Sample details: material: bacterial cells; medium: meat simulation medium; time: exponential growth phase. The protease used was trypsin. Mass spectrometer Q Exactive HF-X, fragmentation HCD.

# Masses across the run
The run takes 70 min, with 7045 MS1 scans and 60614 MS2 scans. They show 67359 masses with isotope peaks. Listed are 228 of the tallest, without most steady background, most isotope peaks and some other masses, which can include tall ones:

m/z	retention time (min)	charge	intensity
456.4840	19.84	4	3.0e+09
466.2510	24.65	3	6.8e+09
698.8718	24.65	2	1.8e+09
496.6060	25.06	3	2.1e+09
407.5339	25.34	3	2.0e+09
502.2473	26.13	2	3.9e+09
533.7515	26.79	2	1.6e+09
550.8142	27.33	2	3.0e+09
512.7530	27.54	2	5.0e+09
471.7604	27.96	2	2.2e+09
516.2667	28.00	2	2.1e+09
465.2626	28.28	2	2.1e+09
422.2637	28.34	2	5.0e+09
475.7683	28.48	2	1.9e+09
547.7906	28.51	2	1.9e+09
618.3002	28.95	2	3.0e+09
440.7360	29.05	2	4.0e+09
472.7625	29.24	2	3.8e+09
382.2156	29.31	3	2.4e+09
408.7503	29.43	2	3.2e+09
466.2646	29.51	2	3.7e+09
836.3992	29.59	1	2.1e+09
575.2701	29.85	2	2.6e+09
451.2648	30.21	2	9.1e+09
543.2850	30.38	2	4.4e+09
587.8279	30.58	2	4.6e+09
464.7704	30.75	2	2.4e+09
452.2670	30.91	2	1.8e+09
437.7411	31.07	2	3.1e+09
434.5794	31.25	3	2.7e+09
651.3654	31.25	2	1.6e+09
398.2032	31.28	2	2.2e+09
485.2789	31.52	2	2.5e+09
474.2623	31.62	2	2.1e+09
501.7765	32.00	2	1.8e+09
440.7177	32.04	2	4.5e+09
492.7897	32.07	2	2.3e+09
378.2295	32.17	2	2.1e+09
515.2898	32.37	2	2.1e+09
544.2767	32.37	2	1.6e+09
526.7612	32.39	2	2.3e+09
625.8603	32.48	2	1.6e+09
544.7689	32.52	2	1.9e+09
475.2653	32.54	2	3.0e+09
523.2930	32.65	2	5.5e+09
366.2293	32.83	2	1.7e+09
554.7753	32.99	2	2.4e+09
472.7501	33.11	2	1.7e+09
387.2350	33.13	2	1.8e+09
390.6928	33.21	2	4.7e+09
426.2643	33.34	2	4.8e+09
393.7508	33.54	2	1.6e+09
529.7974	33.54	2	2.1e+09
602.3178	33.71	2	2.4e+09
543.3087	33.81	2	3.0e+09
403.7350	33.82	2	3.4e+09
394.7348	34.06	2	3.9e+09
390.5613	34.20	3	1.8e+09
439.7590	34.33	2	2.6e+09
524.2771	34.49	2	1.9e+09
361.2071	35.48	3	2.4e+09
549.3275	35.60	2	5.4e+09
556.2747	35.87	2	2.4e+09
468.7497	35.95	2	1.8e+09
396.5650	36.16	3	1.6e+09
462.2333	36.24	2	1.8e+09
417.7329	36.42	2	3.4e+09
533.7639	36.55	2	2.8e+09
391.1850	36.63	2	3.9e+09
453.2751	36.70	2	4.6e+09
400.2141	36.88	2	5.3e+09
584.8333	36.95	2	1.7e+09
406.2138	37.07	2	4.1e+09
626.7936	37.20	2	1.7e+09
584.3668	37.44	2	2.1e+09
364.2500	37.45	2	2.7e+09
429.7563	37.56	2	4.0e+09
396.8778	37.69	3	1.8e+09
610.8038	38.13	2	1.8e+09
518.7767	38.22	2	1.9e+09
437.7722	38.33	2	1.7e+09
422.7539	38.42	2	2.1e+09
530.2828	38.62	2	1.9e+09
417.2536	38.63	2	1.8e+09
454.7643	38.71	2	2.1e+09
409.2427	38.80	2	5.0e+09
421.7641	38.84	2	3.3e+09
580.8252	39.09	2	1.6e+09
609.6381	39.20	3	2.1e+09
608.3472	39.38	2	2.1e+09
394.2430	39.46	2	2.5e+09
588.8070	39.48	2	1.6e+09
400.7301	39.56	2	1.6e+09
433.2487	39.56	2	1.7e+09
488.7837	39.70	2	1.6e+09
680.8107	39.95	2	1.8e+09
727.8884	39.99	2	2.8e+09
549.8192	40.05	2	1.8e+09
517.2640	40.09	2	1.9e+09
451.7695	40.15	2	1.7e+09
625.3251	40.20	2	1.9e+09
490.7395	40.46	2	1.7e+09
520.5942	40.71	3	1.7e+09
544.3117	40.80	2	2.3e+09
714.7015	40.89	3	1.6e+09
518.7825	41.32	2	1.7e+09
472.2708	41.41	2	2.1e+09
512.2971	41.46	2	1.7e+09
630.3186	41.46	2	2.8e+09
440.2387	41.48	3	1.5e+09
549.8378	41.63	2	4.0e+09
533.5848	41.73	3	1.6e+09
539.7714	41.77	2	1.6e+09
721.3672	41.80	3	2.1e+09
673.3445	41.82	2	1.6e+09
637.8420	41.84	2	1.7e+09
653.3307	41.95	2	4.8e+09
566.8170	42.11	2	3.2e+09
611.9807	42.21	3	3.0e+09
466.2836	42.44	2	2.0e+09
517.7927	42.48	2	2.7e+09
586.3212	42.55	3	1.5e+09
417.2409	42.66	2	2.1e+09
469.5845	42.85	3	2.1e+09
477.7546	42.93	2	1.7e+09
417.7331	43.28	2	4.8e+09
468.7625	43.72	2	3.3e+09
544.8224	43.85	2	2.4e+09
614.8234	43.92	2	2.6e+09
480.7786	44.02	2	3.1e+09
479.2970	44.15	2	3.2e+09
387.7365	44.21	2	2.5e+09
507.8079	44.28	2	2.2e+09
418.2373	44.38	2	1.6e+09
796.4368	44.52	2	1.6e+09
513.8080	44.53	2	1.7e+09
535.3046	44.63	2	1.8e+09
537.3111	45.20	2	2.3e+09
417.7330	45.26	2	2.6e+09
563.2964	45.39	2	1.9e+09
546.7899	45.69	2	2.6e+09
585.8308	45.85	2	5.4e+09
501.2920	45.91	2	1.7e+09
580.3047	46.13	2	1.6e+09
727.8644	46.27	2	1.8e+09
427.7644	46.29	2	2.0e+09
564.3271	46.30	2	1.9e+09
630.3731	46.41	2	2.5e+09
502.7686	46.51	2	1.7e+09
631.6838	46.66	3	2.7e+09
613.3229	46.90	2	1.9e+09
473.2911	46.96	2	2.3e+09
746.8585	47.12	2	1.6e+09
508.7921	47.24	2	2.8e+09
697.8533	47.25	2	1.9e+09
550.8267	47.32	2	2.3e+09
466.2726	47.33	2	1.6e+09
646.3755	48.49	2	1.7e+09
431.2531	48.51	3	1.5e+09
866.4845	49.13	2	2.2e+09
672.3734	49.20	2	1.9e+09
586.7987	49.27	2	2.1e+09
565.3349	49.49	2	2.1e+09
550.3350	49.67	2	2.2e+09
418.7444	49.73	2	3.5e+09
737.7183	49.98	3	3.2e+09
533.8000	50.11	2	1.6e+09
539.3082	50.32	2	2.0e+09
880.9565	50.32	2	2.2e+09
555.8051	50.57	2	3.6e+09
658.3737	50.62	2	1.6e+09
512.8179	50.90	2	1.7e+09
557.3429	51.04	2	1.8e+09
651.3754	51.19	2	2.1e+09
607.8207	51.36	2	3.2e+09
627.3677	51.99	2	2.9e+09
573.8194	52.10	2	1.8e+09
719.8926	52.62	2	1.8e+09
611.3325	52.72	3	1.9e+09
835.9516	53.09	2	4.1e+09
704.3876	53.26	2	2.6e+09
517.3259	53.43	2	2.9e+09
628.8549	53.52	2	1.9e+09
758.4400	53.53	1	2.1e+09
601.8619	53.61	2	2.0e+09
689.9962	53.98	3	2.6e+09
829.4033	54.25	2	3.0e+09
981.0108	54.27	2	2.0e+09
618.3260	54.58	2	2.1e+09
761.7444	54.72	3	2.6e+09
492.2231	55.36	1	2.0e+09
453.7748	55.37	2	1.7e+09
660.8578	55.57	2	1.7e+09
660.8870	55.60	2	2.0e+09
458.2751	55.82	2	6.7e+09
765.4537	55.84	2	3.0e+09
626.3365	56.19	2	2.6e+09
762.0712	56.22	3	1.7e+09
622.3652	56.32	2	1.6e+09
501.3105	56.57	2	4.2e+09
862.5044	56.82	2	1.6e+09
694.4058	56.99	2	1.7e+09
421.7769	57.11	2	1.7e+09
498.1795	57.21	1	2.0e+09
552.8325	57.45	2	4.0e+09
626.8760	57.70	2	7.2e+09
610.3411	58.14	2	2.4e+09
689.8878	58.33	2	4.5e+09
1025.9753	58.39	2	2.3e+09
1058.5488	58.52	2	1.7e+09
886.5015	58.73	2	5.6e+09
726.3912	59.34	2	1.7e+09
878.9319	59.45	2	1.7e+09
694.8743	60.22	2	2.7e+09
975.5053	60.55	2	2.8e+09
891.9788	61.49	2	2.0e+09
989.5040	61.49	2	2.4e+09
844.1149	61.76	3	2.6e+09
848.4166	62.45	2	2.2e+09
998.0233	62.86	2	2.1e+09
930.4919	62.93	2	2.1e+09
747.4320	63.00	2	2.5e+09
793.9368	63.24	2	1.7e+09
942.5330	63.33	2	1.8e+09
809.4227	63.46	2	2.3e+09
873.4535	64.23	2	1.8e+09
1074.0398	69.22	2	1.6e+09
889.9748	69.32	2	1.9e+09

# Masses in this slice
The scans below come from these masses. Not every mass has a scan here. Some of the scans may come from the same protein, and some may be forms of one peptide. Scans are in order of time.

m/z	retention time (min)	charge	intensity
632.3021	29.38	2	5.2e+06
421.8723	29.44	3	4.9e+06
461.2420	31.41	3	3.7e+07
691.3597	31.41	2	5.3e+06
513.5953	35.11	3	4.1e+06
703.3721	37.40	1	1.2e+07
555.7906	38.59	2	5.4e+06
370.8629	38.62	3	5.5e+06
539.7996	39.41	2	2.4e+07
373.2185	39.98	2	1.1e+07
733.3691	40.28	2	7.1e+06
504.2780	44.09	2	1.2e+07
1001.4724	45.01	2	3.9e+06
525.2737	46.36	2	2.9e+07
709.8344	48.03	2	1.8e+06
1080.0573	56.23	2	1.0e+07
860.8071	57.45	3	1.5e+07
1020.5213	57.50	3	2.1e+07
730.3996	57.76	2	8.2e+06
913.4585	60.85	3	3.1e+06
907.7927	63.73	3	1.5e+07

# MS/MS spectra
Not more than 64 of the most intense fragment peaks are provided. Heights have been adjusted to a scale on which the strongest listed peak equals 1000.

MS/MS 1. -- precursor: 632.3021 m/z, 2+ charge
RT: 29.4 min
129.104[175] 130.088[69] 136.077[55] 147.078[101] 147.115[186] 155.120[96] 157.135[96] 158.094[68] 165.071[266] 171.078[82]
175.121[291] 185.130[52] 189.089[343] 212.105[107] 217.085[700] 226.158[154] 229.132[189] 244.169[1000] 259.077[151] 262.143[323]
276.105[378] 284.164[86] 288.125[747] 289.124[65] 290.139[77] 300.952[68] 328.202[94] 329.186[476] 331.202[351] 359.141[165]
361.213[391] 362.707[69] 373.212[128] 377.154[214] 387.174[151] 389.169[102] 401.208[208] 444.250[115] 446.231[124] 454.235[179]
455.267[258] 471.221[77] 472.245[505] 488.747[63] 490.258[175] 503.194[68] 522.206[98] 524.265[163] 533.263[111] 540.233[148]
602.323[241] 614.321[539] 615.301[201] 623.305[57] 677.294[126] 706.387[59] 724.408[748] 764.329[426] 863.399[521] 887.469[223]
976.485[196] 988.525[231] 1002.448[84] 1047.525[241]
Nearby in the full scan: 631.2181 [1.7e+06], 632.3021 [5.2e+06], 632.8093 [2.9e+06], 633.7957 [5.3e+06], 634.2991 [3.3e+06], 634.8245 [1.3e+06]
Peaks accounted for:
y1: 147.115
y2: 262.143
y4: 540.233
y5: 677.294
y6: 764.329
y7: 863.399
y8: 976.485
y8 2+: 488.747
y9: 1047.525
y9 2+: 524.265
b2: 217.085
b3: 288.125
b4: 401.208
y1-H2O: 129.104
y1-NH3: 130.088
a2: 189.089
a4: 373.212
precursor-H2O 2+: 623.305
internal SHYD: 503.194
immonium Y: 136.077
What it could be:
#1 SEAIVSHYDDK, confident
Source protein: L-lactate dehydrogenase (C122C_1326, A0ABP2B4R0)

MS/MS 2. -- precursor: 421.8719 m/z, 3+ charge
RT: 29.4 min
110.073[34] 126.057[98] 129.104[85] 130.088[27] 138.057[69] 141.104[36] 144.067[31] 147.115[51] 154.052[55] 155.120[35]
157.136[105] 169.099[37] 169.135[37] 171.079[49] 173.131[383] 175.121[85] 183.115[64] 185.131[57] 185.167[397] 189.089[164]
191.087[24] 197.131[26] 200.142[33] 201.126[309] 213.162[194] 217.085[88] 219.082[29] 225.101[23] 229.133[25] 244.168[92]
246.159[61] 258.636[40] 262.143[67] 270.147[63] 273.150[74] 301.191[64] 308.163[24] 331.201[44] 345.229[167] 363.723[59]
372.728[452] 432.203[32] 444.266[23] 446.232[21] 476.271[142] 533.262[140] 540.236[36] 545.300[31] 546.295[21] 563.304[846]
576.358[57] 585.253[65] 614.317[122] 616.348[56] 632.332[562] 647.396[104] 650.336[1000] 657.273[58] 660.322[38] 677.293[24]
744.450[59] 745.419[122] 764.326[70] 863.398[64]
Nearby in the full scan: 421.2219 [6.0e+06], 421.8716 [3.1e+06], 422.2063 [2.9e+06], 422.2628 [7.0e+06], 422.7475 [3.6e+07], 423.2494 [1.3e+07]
Same neutral mass as scan 1, at another charge and at about the same time. The peaks in common include that scan's b2, y1, y2, y4, y5, y6 and y7.
Peaks accounted for:
y1: 147.115
y2: 262.143
y3 2+: 189.089
y4: 540.236
y5: 677.293
y6: 764.326
y7: 863.398
y7 2+: 432.203
b2: 217.085
y1-H2O: 129.104
y1-NH3: 130.088
immonium H: 110.073
What it could be:
#1 SEAIVSHYDDK, probable
Source protein: L-lactate dehydrogenase (C122C_1326, A0ABP2B4R0)
Apparently also in the isolation window: VPAFKPGK [z=2] - b2 197.131, y3 301.191, y5 576.358, y6 647.396, y7 744.450

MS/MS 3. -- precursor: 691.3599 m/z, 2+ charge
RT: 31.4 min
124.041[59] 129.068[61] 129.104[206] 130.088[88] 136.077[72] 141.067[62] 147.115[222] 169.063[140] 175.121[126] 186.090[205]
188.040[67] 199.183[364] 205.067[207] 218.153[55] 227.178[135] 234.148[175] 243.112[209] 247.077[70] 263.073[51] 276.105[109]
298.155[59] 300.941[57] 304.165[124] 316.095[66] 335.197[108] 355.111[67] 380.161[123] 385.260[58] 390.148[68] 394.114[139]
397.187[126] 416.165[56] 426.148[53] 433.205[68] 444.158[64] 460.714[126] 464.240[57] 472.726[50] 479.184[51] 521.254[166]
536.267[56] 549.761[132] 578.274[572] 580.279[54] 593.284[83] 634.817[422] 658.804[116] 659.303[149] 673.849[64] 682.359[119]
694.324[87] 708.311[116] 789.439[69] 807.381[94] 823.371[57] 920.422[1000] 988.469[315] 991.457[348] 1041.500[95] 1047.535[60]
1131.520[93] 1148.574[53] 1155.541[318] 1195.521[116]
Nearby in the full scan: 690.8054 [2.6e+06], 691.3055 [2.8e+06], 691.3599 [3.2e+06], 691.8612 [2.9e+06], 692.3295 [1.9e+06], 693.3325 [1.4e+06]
Peaks accounted for:
y1: 147.115
y2: 234.148
y3: 335.197
y4: 464.240
y5: 593.284
y6: 708.311
y7: 807.381
y8 2+: 472.726
y9: 1041.500
y9 2+: 521.254
y10 2+: 549.761
y11: 1155.541
y11 2+: 578.274
y12 2+: 634.817
b2: 227.178
b8: 789.439
b11: 1148.574
y1-H2O: 129.104
y1-NH3: 130.088
a2: 199.183
precursor-H2O 2+: 682.359
What it could be:
#1 ILGGPHVDEETSK, confident
Source protein: Uncharacterized protein (C122C_1022, A0ABP2B7K3)

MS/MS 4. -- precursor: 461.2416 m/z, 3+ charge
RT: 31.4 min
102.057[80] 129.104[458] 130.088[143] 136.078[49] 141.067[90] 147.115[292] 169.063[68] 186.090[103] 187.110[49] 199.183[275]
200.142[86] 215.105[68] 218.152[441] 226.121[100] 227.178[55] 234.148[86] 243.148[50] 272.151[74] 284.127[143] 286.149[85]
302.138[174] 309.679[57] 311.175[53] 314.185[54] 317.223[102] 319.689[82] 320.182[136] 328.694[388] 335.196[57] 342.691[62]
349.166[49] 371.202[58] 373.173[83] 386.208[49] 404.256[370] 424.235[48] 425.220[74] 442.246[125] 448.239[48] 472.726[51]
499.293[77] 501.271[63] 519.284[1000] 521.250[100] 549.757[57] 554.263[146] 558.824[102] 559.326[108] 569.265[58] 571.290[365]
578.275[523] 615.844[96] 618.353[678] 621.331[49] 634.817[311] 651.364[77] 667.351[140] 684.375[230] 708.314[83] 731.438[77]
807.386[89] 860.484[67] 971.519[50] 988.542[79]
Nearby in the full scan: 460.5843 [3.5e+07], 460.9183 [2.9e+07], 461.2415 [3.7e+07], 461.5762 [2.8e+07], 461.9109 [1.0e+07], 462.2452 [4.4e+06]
The same neutral mass as scan 3, in a different charge state and at about the same time. Recurring here: that scan's y2, y3, y6, y7, y8 2+, y9 2+, y11 2+ and y12 2+.
Peaks accounted for:
y1: 147.115
y2: 234.148
y3: 335.196
y6: 708.314
y7: 807.386
y8 2+: 472.726
y9 2+: 521.250
y11 2+: 578.275
y12 2+: 634.817
b2: 227.178
y1-H2O: 129.104
y1-NH3: 130.088
y11-H2O 2+: 569.265
a2: 199.183
internal GGPH: 349.166
immonium E: 102.057
What it could be:
#1 ILGGPHVDEETSK, confident
Source protein: Uncharacterized protein (C122C_1022, A0ABP2B7K3)

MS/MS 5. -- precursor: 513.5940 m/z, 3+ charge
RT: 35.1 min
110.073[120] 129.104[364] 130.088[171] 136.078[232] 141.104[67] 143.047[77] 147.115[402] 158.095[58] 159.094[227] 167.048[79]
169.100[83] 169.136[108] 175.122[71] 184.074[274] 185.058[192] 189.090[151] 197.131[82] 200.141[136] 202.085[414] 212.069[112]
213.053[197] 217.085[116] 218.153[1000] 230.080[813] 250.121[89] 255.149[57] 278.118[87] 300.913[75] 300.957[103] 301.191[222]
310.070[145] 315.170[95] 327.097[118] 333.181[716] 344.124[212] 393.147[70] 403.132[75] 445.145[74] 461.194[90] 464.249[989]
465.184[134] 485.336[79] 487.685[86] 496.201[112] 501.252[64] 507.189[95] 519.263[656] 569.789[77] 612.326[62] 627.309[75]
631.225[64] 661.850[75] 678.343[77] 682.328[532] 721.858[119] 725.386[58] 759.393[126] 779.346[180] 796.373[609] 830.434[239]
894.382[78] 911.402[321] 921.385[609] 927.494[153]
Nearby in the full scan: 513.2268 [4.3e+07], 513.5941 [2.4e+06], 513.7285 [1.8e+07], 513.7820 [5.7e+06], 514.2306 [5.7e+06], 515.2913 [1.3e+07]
Peaks accounted for: -
What it could be: unknown

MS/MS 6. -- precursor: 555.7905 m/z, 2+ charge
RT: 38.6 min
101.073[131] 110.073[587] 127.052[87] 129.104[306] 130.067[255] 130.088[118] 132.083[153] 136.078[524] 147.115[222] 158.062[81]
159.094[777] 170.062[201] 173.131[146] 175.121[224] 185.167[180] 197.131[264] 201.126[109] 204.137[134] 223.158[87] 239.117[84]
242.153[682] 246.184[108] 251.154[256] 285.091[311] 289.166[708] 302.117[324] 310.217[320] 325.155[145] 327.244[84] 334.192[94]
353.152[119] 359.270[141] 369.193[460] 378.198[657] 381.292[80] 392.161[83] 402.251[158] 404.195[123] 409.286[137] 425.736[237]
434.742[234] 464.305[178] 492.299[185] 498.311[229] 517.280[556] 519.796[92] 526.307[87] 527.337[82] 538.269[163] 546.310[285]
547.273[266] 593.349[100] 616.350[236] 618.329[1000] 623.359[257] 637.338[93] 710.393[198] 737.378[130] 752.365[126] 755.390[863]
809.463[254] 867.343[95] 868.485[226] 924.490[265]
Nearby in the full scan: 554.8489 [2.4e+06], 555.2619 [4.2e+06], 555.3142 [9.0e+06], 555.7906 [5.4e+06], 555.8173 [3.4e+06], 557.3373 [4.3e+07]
Peaks accounted for:
y1: 147.115
y4: 526.307
y5: 623.359
y6: 710.393
y7: 809.463
y8: 924.490
b2: 302.117
y1-H2O: 129.104
y1-NH3: 130.088
precursor-NH3 2+: 547.273
immonium H: 110.073
immonium W: 159.094
What it could be:
#1 WDVSPHIEK, confident
Source protein: Uncharacterized protein (C122C_1022, A0ABP2B7K3)
Apparently also in the isolation window: AGILHTIDGGR [z=2] - y1 175.121, b3 242.153, y3 289.166, y4 404.195, b5 492.299, y5 517.280, b6 593.349, y6 618.329, y7 755.390

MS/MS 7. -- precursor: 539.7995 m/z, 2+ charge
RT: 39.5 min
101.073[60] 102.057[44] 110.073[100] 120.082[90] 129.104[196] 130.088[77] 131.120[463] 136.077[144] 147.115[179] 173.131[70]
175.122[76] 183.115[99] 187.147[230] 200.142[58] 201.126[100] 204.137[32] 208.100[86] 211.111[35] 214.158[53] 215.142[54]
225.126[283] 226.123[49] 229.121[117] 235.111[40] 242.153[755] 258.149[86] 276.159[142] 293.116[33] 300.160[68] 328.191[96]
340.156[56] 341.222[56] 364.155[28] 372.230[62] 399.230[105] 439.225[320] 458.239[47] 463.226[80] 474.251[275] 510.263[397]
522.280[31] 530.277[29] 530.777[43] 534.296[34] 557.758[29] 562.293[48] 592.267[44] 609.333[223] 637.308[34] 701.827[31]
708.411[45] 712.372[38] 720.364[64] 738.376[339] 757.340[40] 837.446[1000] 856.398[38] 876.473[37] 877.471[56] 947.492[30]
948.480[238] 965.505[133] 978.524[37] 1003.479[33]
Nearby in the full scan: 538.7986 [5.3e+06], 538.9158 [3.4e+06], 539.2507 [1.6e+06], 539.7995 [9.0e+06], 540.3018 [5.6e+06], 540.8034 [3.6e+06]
Peaks accounted for:
y1: 147.115
y2: 276.159
y3: 439.225
y4: 510.263
y5: 609.333
y6: 738.376
y7: 837.446
y8: 965.505
b2: 242.153
b3: 341.222
y1-H2O: 129.104
y1-NH3: 130.088
y2-H2O: 258.149
y6-H2O: 720.364
y8-H2O: 947.492
y8-NH3: 948.480
y8-H2O 2+: 474.251
b2-NH3: 225.126
a2: 214.158
internal VE-CO: 201.126
internal VE-H2O: 211.111
internal VE: 229.121
internal AY: 235.111
internal YE: 293.116
internal EVA: 300.160
internal VEV: 328.191
internal AYE: 364.155
internal VEVA: 399.230
internal EVAY: 463.226
immonium Q: 101.073
immonium E: 102.057
immonium Y: 136.077
What it could be:
#1 IQVEVAYEK, confident
Source protein: Uncharacterized protein (C122C_1022, A0ABP2B7K3)

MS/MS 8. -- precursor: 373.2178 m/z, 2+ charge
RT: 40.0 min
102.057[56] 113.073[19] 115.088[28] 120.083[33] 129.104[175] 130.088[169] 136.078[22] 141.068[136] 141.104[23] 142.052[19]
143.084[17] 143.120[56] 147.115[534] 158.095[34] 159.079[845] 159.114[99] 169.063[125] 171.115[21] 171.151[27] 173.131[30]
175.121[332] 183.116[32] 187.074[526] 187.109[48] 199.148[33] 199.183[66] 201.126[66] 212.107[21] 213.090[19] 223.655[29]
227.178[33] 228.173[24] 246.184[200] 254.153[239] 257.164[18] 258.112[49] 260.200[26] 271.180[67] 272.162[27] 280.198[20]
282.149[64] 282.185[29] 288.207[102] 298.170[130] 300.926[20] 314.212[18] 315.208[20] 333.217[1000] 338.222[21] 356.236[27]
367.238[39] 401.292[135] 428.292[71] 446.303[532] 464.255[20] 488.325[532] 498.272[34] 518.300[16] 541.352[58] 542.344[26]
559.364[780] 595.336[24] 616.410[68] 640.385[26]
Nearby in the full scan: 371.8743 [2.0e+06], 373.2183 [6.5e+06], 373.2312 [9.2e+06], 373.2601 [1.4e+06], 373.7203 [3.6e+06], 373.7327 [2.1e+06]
Peaks accounted for:
y1: 175.121
y2: 288.207
y3: 401.292
y4: 488.325
y5: 559.364
b2: 187.074
b3: 258.112
y1-NH3: 158.095
y2-NH3: 271.180
y5-H2O: 541.352
b2-H2O: 169.063
a2: 159.079
internal AA-CO: 115.088
internal AA: 143.084
internal SL-CO: 173.131
internal SL-H2O: 183.116
internal LL-CO: 199.183
internal SL: 201.126
internal LL: 227.178
internal ASL-H2O: 254.153
internal ASL: 272.162
internal SLL: 314.212
What it could be:
#1 DAASLLR, confident
Source protein: L-lactate dehydrogenase (C122C_1326, A0ABP2B4R0)

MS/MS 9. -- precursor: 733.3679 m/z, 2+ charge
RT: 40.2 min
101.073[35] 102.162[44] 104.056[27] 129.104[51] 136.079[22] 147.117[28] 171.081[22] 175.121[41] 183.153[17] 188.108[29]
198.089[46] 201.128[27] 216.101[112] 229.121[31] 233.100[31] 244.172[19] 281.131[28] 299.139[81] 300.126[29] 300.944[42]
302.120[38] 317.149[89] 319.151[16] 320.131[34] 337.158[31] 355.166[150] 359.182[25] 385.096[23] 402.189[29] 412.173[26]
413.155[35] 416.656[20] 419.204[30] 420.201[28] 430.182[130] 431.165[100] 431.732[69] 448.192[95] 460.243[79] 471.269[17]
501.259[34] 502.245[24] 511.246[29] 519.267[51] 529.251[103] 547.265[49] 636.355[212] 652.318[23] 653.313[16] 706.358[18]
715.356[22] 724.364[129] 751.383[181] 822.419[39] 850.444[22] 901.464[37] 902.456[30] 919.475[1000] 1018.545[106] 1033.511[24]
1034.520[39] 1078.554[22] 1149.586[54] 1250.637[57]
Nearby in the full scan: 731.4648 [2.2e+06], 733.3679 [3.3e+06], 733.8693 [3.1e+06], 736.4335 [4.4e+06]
Peaks accounted for:
y1: 175.121
y5: 636.355
y6: 751.383
y7: 822.419
y8: 919.475
y8 2+: 460.243
y9: 1018.545
y10: 1149.586
y11: 1250.637
b2: 216.101
b3: 317.149
b4: 448.192
b5: 547.265
b7: 715.356
y8-NH3: 902.456
y9-NH3 2+: 501.259
b2-H2O: 198.089
b3-H2O: 299.139
b3-NH3: 300.126
b4-H2O: 430.182
b4-NH3: 431.165
b5-H2O: 529.251
a1: 101.073
a2: 188.108
a5: 519.267
precursor-H2O 2+: 724.364
internal TM: 233.100
internal STM-H2O: 302.120
internal STM: 320.131
internal STMV: 419.204
immonium M: 104.056
immonium Y: 136.079
What it could be:
#1 QSTMVPAN(+0.98)GIYQR, confident
Source protein: Uncharacterized protein (C122C_1022, A0ABP2B7K3)

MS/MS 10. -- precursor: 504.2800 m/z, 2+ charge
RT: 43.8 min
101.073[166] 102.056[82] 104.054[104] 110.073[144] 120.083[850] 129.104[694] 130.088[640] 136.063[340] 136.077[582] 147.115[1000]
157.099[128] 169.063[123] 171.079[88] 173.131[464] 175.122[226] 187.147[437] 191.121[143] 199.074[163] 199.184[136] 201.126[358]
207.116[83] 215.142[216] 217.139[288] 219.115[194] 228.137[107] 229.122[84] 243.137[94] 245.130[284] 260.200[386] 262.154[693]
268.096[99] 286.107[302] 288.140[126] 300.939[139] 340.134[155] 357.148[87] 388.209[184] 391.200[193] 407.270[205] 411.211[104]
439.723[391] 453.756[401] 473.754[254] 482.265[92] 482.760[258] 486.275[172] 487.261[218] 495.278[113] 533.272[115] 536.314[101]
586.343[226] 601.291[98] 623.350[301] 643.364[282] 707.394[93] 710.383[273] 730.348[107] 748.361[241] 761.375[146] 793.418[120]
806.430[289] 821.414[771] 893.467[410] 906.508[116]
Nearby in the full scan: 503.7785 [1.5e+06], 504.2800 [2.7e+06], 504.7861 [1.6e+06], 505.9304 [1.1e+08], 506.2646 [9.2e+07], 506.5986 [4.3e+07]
Peaks accounted for: -
What it could be: unknown

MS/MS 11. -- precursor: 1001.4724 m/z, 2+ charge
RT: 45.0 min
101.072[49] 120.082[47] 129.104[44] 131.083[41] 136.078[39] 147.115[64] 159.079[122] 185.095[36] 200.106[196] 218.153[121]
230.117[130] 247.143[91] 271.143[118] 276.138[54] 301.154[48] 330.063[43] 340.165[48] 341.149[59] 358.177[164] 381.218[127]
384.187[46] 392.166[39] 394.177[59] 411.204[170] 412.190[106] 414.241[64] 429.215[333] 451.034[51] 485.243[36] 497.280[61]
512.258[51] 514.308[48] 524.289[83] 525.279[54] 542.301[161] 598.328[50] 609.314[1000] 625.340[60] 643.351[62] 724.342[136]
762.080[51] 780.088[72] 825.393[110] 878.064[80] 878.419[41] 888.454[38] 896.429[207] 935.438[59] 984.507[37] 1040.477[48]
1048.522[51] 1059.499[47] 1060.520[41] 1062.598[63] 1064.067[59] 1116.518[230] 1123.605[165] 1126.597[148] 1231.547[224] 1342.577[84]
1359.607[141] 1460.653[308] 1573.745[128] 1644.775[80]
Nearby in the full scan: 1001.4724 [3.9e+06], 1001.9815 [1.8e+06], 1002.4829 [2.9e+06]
Peaks accounted for:
y1: 147.115
y2: 218.153
y3: 381.218
y4: 512.258
y5: 609.314
y6: 724.342
y7: 825.393
y8: 896.429
y9: 1059.499
y10: 1116.518
y11: 1231.547
y12: 1359.607
y13: 1460.653
y14: 1573.745
y15: 1644.775
b2: 159.079
b3: 230.117
b4: 358.177
b5: 429.215
b6: 542.301
b7: 643.351
y1-H2O: 129.104
y8-H2O: 878.419
y12-NH3: 1342.577
b4-H2O: 340.165
b4-NH3: 341.149
b5-H2O: 411.204
b5-NH3: 412.190
b6-H2O: 524.289
b6-NH3: 525.279
b7-H2O: 625.340
a2: 131.083
a6: 514.308
internal AQ: 200.106
internal AAQ: 271.143
internal PMY: 392.166
internal QALT: 414.241
immonium Q: 101.072
immonium Y: 136.078
What it could be:
#1 SAAQALTQDGYATDPMYAK, probable
Source protein: Glycoside hydrolase family 73 protein (KIJ12_03295, A0A9Q3XV42)

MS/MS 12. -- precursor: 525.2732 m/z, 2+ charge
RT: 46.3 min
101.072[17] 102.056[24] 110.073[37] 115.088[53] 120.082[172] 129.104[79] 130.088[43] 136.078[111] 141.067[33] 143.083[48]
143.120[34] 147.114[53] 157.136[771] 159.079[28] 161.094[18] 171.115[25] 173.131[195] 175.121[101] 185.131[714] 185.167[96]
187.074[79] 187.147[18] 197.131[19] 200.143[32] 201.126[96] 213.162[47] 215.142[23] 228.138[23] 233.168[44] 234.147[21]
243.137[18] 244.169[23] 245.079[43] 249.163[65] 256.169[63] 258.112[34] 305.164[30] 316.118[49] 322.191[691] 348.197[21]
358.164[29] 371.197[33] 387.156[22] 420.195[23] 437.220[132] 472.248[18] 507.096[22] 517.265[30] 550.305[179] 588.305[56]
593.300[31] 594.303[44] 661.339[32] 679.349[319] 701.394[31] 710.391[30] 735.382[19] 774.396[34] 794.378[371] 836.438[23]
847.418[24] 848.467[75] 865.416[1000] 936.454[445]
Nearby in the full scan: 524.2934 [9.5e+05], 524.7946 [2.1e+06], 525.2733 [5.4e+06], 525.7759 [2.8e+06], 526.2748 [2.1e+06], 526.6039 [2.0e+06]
Peaks accounted for:
y1: 175.121
y2: 322.191
y3: 437.220
y4: 550.305
y5: 679.349
y6: 794.378
y7: 865.416
y8: 936.454
b2: 185.131
b3: 256.169
b4: 371.197
y2-NH3: 305.164
y3-NH3: 420.195
y5-H2O: 661.339
a2: 157.136
internal AA-CO: 115.088
internal AA: 143.083
internal AD-CO: 159.079
internal AD: 187.074
internal EL-CO: 215.142
internal EL: 243.137
internal DE: 245.079
internal AAD: 258.112
internal ADE: 316.118
internal DEL: 358.164
internal AADE: 387.156
immonium E: 102.056
immonium F: 120.082
What it could be:
#1 LAADELDFR, confident
Source protein: L-lactate dehydrogenase (C122C_1326, A0ABP2B4R0)

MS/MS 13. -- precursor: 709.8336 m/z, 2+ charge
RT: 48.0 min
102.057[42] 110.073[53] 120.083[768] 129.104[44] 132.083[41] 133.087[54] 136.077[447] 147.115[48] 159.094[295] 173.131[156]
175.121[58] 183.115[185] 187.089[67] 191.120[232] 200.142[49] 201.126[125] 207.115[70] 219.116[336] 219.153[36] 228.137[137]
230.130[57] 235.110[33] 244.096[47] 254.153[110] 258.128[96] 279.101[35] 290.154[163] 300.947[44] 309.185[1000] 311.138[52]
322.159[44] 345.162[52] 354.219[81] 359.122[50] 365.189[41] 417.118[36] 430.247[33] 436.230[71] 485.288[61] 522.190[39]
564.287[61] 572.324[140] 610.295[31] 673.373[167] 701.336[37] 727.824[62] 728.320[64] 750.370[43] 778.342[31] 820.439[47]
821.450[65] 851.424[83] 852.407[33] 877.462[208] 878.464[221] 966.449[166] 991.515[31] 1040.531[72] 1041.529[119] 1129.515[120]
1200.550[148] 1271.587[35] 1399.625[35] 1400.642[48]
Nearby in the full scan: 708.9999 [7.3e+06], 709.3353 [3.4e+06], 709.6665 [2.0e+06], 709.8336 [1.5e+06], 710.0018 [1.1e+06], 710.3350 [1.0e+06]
Peaks accounted for:
y1: 147.115
y3: 365.189
y4: 436.230
y5: 564.287
y6: 750.370
y7: 851.424
y8: 966.449
y9: 1129.515
y10: 1200.550
y11: 1271.587
b2: 219.116
b3: 290.154
y1-H2O: 129.104
a2: 191.120
internal AY-CO: 207.115
internal AY: 235.110
internal YD: 279.101
immonium F: 120.083
immonium Y: 136.077
immonium W: 159.094
What it could be:
#1 FAAYDTWQASMK, confident
Source protein: Glycoside hydrolase family 73 protein (KIJ12_03295, A0A9Q3XV42)

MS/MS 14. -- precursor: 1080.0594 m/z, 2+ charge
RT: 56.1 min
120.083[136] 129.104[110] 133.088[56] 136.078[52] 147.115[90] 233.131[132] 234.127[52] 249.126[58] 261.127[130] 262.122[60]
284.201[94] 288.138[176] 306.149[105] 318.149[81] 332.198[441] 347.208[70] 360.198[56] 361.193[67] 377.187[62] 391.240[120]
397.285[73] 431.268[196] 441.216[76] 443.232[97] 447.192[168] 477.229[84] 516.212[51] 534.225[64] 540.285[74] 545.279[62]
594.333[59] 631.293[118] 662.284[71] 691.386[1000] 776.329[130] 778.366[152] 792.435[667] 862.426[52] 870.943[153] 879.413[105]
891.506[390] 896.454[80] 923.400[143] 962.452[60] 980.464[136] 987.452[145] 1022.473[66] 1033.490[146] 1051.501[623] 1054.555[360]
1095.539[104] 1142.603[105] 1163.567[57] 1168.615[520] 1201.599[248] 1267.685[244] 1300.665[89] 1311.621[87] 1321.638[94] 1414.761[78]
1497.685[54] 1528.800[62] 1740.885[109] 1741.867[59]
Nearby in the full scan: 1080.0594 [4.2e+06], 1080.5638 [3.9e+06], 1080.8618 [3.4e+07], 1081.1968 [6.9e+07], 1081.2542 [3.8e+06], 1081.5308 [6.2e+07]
Peaks accounted for:
y3: 347.208
y8: 896.454
y11: 1201.599
y12: 1300.665
y16: 1740.885
y16 2+: 870.943
b2: 249.126
b3: 306.149
y16-NH3 2+: 862.426
b3-H2O: 288.138
immonium F: 120.083
immonium Y: 136.078
What it could be:
#1 FTGLPTNQVFGTGTYLDTAR, probable
Source protein: L-lactate dehydrogenase (C122C_1326, A0ABP2B4R0)

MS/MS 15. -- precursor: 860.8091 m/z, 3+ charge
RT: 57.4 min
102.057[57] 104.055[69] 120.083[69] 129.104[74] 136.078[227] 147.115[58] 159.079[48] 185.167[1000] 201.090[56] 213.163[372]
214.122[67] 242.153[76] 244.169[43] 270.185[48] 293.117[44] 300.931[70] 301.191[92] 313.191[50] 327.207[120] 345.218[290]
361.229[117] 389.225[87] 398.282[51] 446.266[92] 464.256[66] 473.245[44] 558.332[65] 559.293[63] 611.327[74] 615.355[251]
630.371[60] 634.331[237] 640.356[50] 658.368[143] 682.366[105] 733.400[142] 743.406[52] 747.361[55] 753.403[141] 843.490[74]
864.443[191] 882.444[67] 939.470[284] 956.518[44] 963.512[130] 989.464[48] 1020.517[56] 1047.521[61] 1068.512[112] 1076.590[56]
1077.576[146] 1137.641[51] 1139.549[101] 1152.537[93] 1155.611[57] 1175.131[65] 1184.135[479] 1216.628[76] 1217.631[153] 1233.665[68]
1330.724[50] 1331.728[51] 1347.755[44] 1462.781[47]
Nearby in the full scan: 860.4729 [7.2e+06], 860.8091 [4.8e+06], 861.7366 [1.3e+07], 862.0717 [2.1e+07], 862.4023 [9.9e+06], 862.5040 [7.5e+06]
Peaks accounted for:
y1: 147.115
y3: 345.218
y4: 446.266
y6: 634.331
y7: 733.400
y8: 864.443
y9: 963.512
y10: 1076.590
y13: 1347.755
y14: 1462.781
y18 2+: 956.518
y20 2+: 1077.576
y22 2+: 1155.611
y23 2+: 1184.135
y24 2+: 1233.665
b2: 213.163
b3: 270.185
b4: 327.207
y1-H2O: 129.104
y5-H2O: 559.293
y12-NH3: 1217.631
y13-NH3: 1330.724
y23-H2O 2+: 1175.131
b15-H2O 2+: 743.406
a2: 185.167
internal GT: 159.079
internal VN: 214.122
internal QL: 242.153
internal LQA: 313.191
immonium M: 104.055
y13-NH3 isotope: 1331.728
What it could be:
#1 IVGGVNQLQAHDLGTLVMVGMTPTK selected as M+1, confident
Source protein: Uncharacterized protein (C122C_1022, A0ABP2B7K3)

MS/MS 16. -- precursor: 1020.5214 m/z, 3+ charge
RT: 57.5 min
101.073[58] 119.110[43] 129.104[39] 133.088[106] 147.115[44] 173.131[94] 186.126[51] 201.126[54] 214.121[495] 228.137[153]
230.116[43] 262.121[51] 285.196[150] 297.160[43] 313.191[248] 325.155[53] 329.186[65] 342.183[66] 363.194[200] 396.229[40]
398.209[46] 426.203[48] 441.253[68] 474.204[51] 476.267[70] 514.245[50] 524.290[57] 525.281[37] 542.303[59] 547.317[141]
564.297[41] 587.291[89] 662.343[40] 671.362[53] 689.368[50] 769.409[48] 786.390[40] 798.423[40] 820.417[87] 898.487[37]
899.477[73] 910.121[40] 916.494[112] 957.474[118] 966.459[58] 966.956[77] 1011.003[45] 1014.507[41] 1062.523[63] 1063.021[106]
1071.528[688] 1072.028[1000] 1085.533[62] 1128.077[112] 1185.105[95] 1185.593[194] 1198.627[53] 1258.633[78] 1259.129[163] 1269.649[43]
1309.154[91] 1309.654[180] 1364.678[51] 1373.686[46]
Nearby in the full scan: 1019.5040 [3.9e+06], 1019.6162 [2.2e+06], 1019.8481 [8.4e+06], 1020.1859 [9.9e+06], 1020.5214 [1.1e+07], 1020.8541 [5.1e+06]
Peaks accounted for:
y1: 147.115
y3: 363.194
y5: 547.317
y6: 662.343
y8: 820.417
y9: 957.474
y10: 1085.533
y11: 1198.627
y12: 1269.649
y18 2+: 966.459
y20 2+: 1071.528
y21 2+: 1128.077
y22 2+: 1185.105
y23 2+: 1258.633
y24 2+: 1309.154
b3: 214.121
b4: 313.191
b5: 441.253
b6: 542.303
b7: 689.368
b9: 916.494
y1-H2O: 129.104
y20-H2O 2+: 1062.523
y20-NH3 2+: 1063.021
y25-NH3 2+: 1364.678
b6-H2O: 524.290
b6-NH3: 525.281
b7-H2O: 671.362
b8-NH3: 786.390
b9-H2O: 898.487
b9-NH3: 899.477
a3: 186.126
a4: 285.196
internal IS-CO: 173.131
internal IS: 201.126
internal VQ: 228.137
internal QT: 230.116
internal FN: 262.121
internal VQT: 329.186
immonium Q: 101.073
y18 2+ isotope: 966.956
y20 2+ isotope: 1072.028
y23 2+ isotope: 1259.129
y24 2+ isotope: 1309.654
What it could be:
#1 GGVVQTFNLPLTSDEETALQHSADAISEK selected as M+2, confident
Source protein: L-lactate dehydrogenase (C122C_1326, A0ABP2B4R0)

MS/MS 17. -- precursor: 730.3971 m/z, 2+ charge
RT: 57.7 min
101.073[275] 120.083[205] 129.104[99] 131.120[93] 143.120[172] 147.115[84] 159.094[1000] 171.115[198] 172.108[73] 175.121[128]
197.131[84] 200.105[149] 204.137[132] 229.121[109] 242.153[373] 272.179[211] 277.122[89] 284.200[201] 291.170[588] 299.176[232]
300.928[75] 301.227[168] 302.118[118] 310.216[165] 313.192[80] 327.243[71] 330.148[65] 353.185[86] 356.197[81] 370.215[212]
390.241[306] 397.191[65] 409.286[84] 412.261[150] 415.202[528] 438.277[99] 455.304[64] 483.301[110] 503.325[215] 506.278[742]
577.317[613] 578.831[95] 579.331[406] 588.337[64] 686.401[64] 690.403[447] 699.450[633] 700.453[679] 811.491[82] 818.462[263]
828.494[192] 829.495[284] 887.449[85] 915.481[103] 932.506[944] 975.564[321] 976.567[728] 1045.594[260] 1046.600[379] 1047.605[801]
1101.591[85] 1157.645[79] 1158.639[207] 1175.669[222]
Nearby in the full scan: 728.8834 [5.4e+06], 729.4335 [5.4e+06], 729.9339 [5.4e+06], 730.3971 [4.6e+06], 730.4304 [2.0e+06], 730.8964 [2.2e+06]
Peaks accounted for:
y1: 175.121
y4: 506.278
y5: 577.317
y6: 690.403
y7: 818.462
y8: 932.506
y9: 1045.594
b2: 229.121
b3: 415.202
y8-NH3: 915.481
b3-H2O: 397.191
internal QLA: 313.192
internal INQ: 356.197
immonium Q: 101.073
immonium W: 159.094
What it could be:
#1 IDWINQLAPYAR, confident
Source protein: Glycoside hydrolase family 73 protein (KIJ12_03295, A0A9Q3XV42)
Apparently also in the isolation window: LGIQAFEPVLVSGK [z=2] - y1 147.115, b2 171.115, y2 204.137, b3 284.200, y3 291.170, y4 390.241, b4 412.261, b5 483.301, y5 503.325, y7 699.450, y8 828.494, y9 975.564, y10 1046.600

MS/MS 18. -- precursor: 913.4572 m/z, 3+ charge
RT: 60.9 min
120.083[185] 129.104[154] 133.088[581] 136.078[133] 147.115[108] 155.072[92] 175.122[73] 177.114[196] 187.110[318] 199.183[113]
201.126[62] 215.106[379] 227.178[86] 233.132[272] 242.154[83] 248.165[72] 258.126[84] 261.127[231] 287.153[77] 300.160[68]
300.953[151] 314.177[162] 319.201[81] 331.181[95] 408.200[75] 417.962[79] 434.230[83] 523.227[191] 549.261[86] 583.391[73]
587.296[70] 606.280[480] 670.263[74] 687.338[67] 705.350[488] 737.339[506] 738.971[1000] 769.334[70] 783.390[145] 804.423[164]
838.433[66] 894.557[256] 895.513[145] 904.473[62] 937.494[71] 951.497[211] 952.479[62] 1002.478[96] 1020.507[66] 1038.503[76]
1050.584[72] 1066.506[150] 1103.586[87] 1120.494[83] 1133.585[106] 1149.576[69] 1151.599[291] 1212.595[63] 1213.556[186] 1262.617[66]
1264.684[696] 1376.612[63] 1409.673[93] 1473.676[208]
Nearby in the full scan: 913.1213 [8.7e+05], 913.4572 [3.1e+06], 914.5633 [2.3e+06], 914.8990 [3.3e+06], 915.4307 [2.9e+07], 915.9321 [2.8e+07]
Peaks accounted for:
y1: 147.115
y2: 248.165
y3: 319.201
y4: 434.230
y5: 549.261
y6: 606.280
y7: 705.350
y8: 804.423
y11: 1213.556
y12: 1376.612
y13: 1473.676
y13 2+: 737.339
y22 2+: 1212.595
b2: 215.106
b3: 314.177
b7: 783.390
b11: 1151.599
b12: 1264.684
y1-H2O: 129.104
y7-H2O: 687.338
y13-CH4SO: 1409.673
b10-H2O: 1020.507
b11-H2O: 1133.585
a2: 187.110
internal LL-CO: 199.183
internal LL: 227.178
internal PY-CO: 233.132
internal PY: 261.127
internal PYF: 408.200
internal PYFD: 523.227
internal PYFDM(+15.99): 670.263
internal PYFDM(+15.99)V: 769.334
immonium F: 120.083
immonium Y: 136.078
What it could be:
#1 DVVFANHPGTLLPYFDM(+15.99)VVGDDATK selected as M+1, confident
Source protein: Uncharacterized protein (C122C_1022, A0ABP2B7K3)

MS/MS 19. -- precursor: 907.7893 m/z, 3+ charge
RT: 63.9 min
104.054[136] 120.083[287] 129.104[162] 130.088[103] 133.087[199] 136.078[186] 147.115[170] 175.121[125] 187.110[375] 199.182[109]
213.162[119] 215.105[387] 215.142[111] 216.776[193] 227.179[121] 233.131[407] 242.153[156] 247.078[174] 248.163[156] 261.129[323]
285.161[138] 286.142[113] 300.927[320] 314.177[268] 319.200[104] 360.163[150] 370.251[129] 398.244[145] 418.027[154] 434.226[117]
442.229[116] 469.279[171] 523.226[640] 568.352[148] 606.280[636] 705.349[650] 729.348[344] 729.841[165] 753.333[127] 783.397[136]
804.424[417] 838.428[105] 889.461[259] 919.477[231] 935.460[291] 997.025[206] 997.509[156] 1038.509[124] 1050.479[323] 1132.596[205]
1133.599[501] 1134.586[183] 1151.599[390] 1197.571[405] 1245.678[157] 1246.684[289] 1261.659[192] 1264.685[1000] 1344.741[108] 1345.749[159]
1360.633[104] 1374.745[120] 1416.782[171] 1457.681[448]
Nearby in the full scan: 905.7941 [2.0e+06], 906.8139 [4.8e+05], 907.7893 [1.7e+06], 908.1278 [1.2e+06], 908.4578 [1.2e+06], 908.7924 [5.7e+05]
Peaks accounted for:
y1: 147.115
y2: 248.163
y3: 319.200
y4: 434.226
y6: 606.280
y7: 705.349
y8: 804.424
y9: 935.460
y10: 1050.479
y11: 1197.571
y12: 1360.633
y13: 1457.681
y13 2+: 729.348
b2: 215.105
b3: 314.177
b7: 783.397
b10: 1038.509
b11: 1151.599
b12: 1264.685
y1-H2O: 129.104
y1-NH3: 130.088
b11-H2O: 1133.599
b12-H2O: 1246.684
a2: 187.110
internal LL-CO: 199.182
internal TL: 215.142
internal LL: 227.179
internal PY-CO: 233.131
internal DM: 247.078
internal PY: 261.129
internal PYFD: 523.226
internal PYFDMV: 753.333
immonium M: 104.054
immonium F: 120.083
immonium Y: 136.078
What it could be:
#1 DVVFANHPGTLLPYFDMVVGDDATK, confident
Source protein: Uncharacterized protein (C122C_1022, A0ABP2B7K3)

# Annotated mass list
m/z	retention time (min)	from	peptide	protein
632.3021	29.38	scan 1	SEAIVSHYDDK	L-lactate dehydrogenase (A0ABP2B4R0)
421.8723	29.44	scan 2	SEAIVSHYDDK	L-lactate dehydrogenase (A0ABP2B4R0)
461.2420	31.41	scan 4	ILGGPHVDEETSK	Uncharacterized protein (A0ABP2B7K3)
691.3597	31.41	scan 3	ILGGPHVDEETSK	Uncharacterized protein (A0ABP2B7K3)
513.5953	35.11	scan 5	unknown	-
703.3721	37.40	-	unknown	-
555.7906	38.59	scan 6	WDVSPHIEK	Uncharacterized protein (A0ABP2B7K3)
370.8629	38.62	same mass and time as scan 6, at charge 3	WDVSPHIEK	Uncharacterized protein (A0ABP2B7K3)
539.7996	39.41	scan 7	IQVEVAYEK	Uncharacterized protein (A0ABP2B7K3)
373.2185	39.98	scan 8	DAASLLR	L-lactate dehydrogenase (A0ABP2B4R0)
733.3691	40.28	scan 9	QSTMVPAN(+0.98)GIYQR	Uncharacterized protein (A0ABP2B7K3)
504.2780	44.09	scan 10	unknown	-
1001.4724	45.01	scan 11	SAAQALTQDGYATDPMYAK	Glycoside hydrolase family 73 protein (A0A9Q3XV42)
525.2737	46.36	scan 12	LAADELDFR	L-lactate dehydrogenase (A0ABP2B4R0)
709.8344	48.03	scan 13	FAAYDTWQASMK	Glycoside hydrolase family 73 protein (A0A9Q3XV42)
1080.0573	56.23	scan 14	FTGLPTNQVFGTGTYLDTAR	L-lactate dehydrogenase (A0ABP2B4R0)
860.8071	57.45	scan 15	IVGGVNQLQAHDLGTLVMVGMTPTK selected as M+1	Uncharacterized protein (A0ABP2B7K3)
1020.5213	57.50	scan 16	GGVVQTFNLPLTSDEETALQHSADAISEK selected as M+2	L-lactate dehydrogenase (A0ABP2B4R0)
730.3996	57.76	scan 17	IDWINQLAPYAR	Glycoside hydrolase family 73 protein (A0A9Q3XV42)
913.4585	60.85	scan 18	DVVFANHPGTLLPYFDM(+15.99)VVGDDATK selected as M+1	Uncharacterized protein (A0ABP2B7K3)
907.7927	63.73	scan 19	DVVFANHPGTLLPYFDMVVGDDATK	Uncharacterized protein (A0ABP2B7K3)

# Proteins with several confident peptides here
- Scans 1, 2, 8, 12, 14 and 16: 5 peptides of L-lactate dehydrogenase (C122C_1326, A0ABP2B4R0). These scans cover residues 39-54, 133-152, 247-257 and 271-299 of its 304 residues.
- Scans 3, 4, 6, 7, 9, 15, 18 and 19: 6 peptides of Uncharacterized protein (C122C_1022, A0ABP2B7K3). These scans cover residues 82-116, 167-216 and 253-261 of its 263 residues.
- Scans 11, 13 and 17: 3 peptides of Glycoside hydrolase family 73 protein (KIJ12_03295, A0A9Q3XV42). These scans cover residues 57-68, 134-145 and 173-191 of its 210 residues.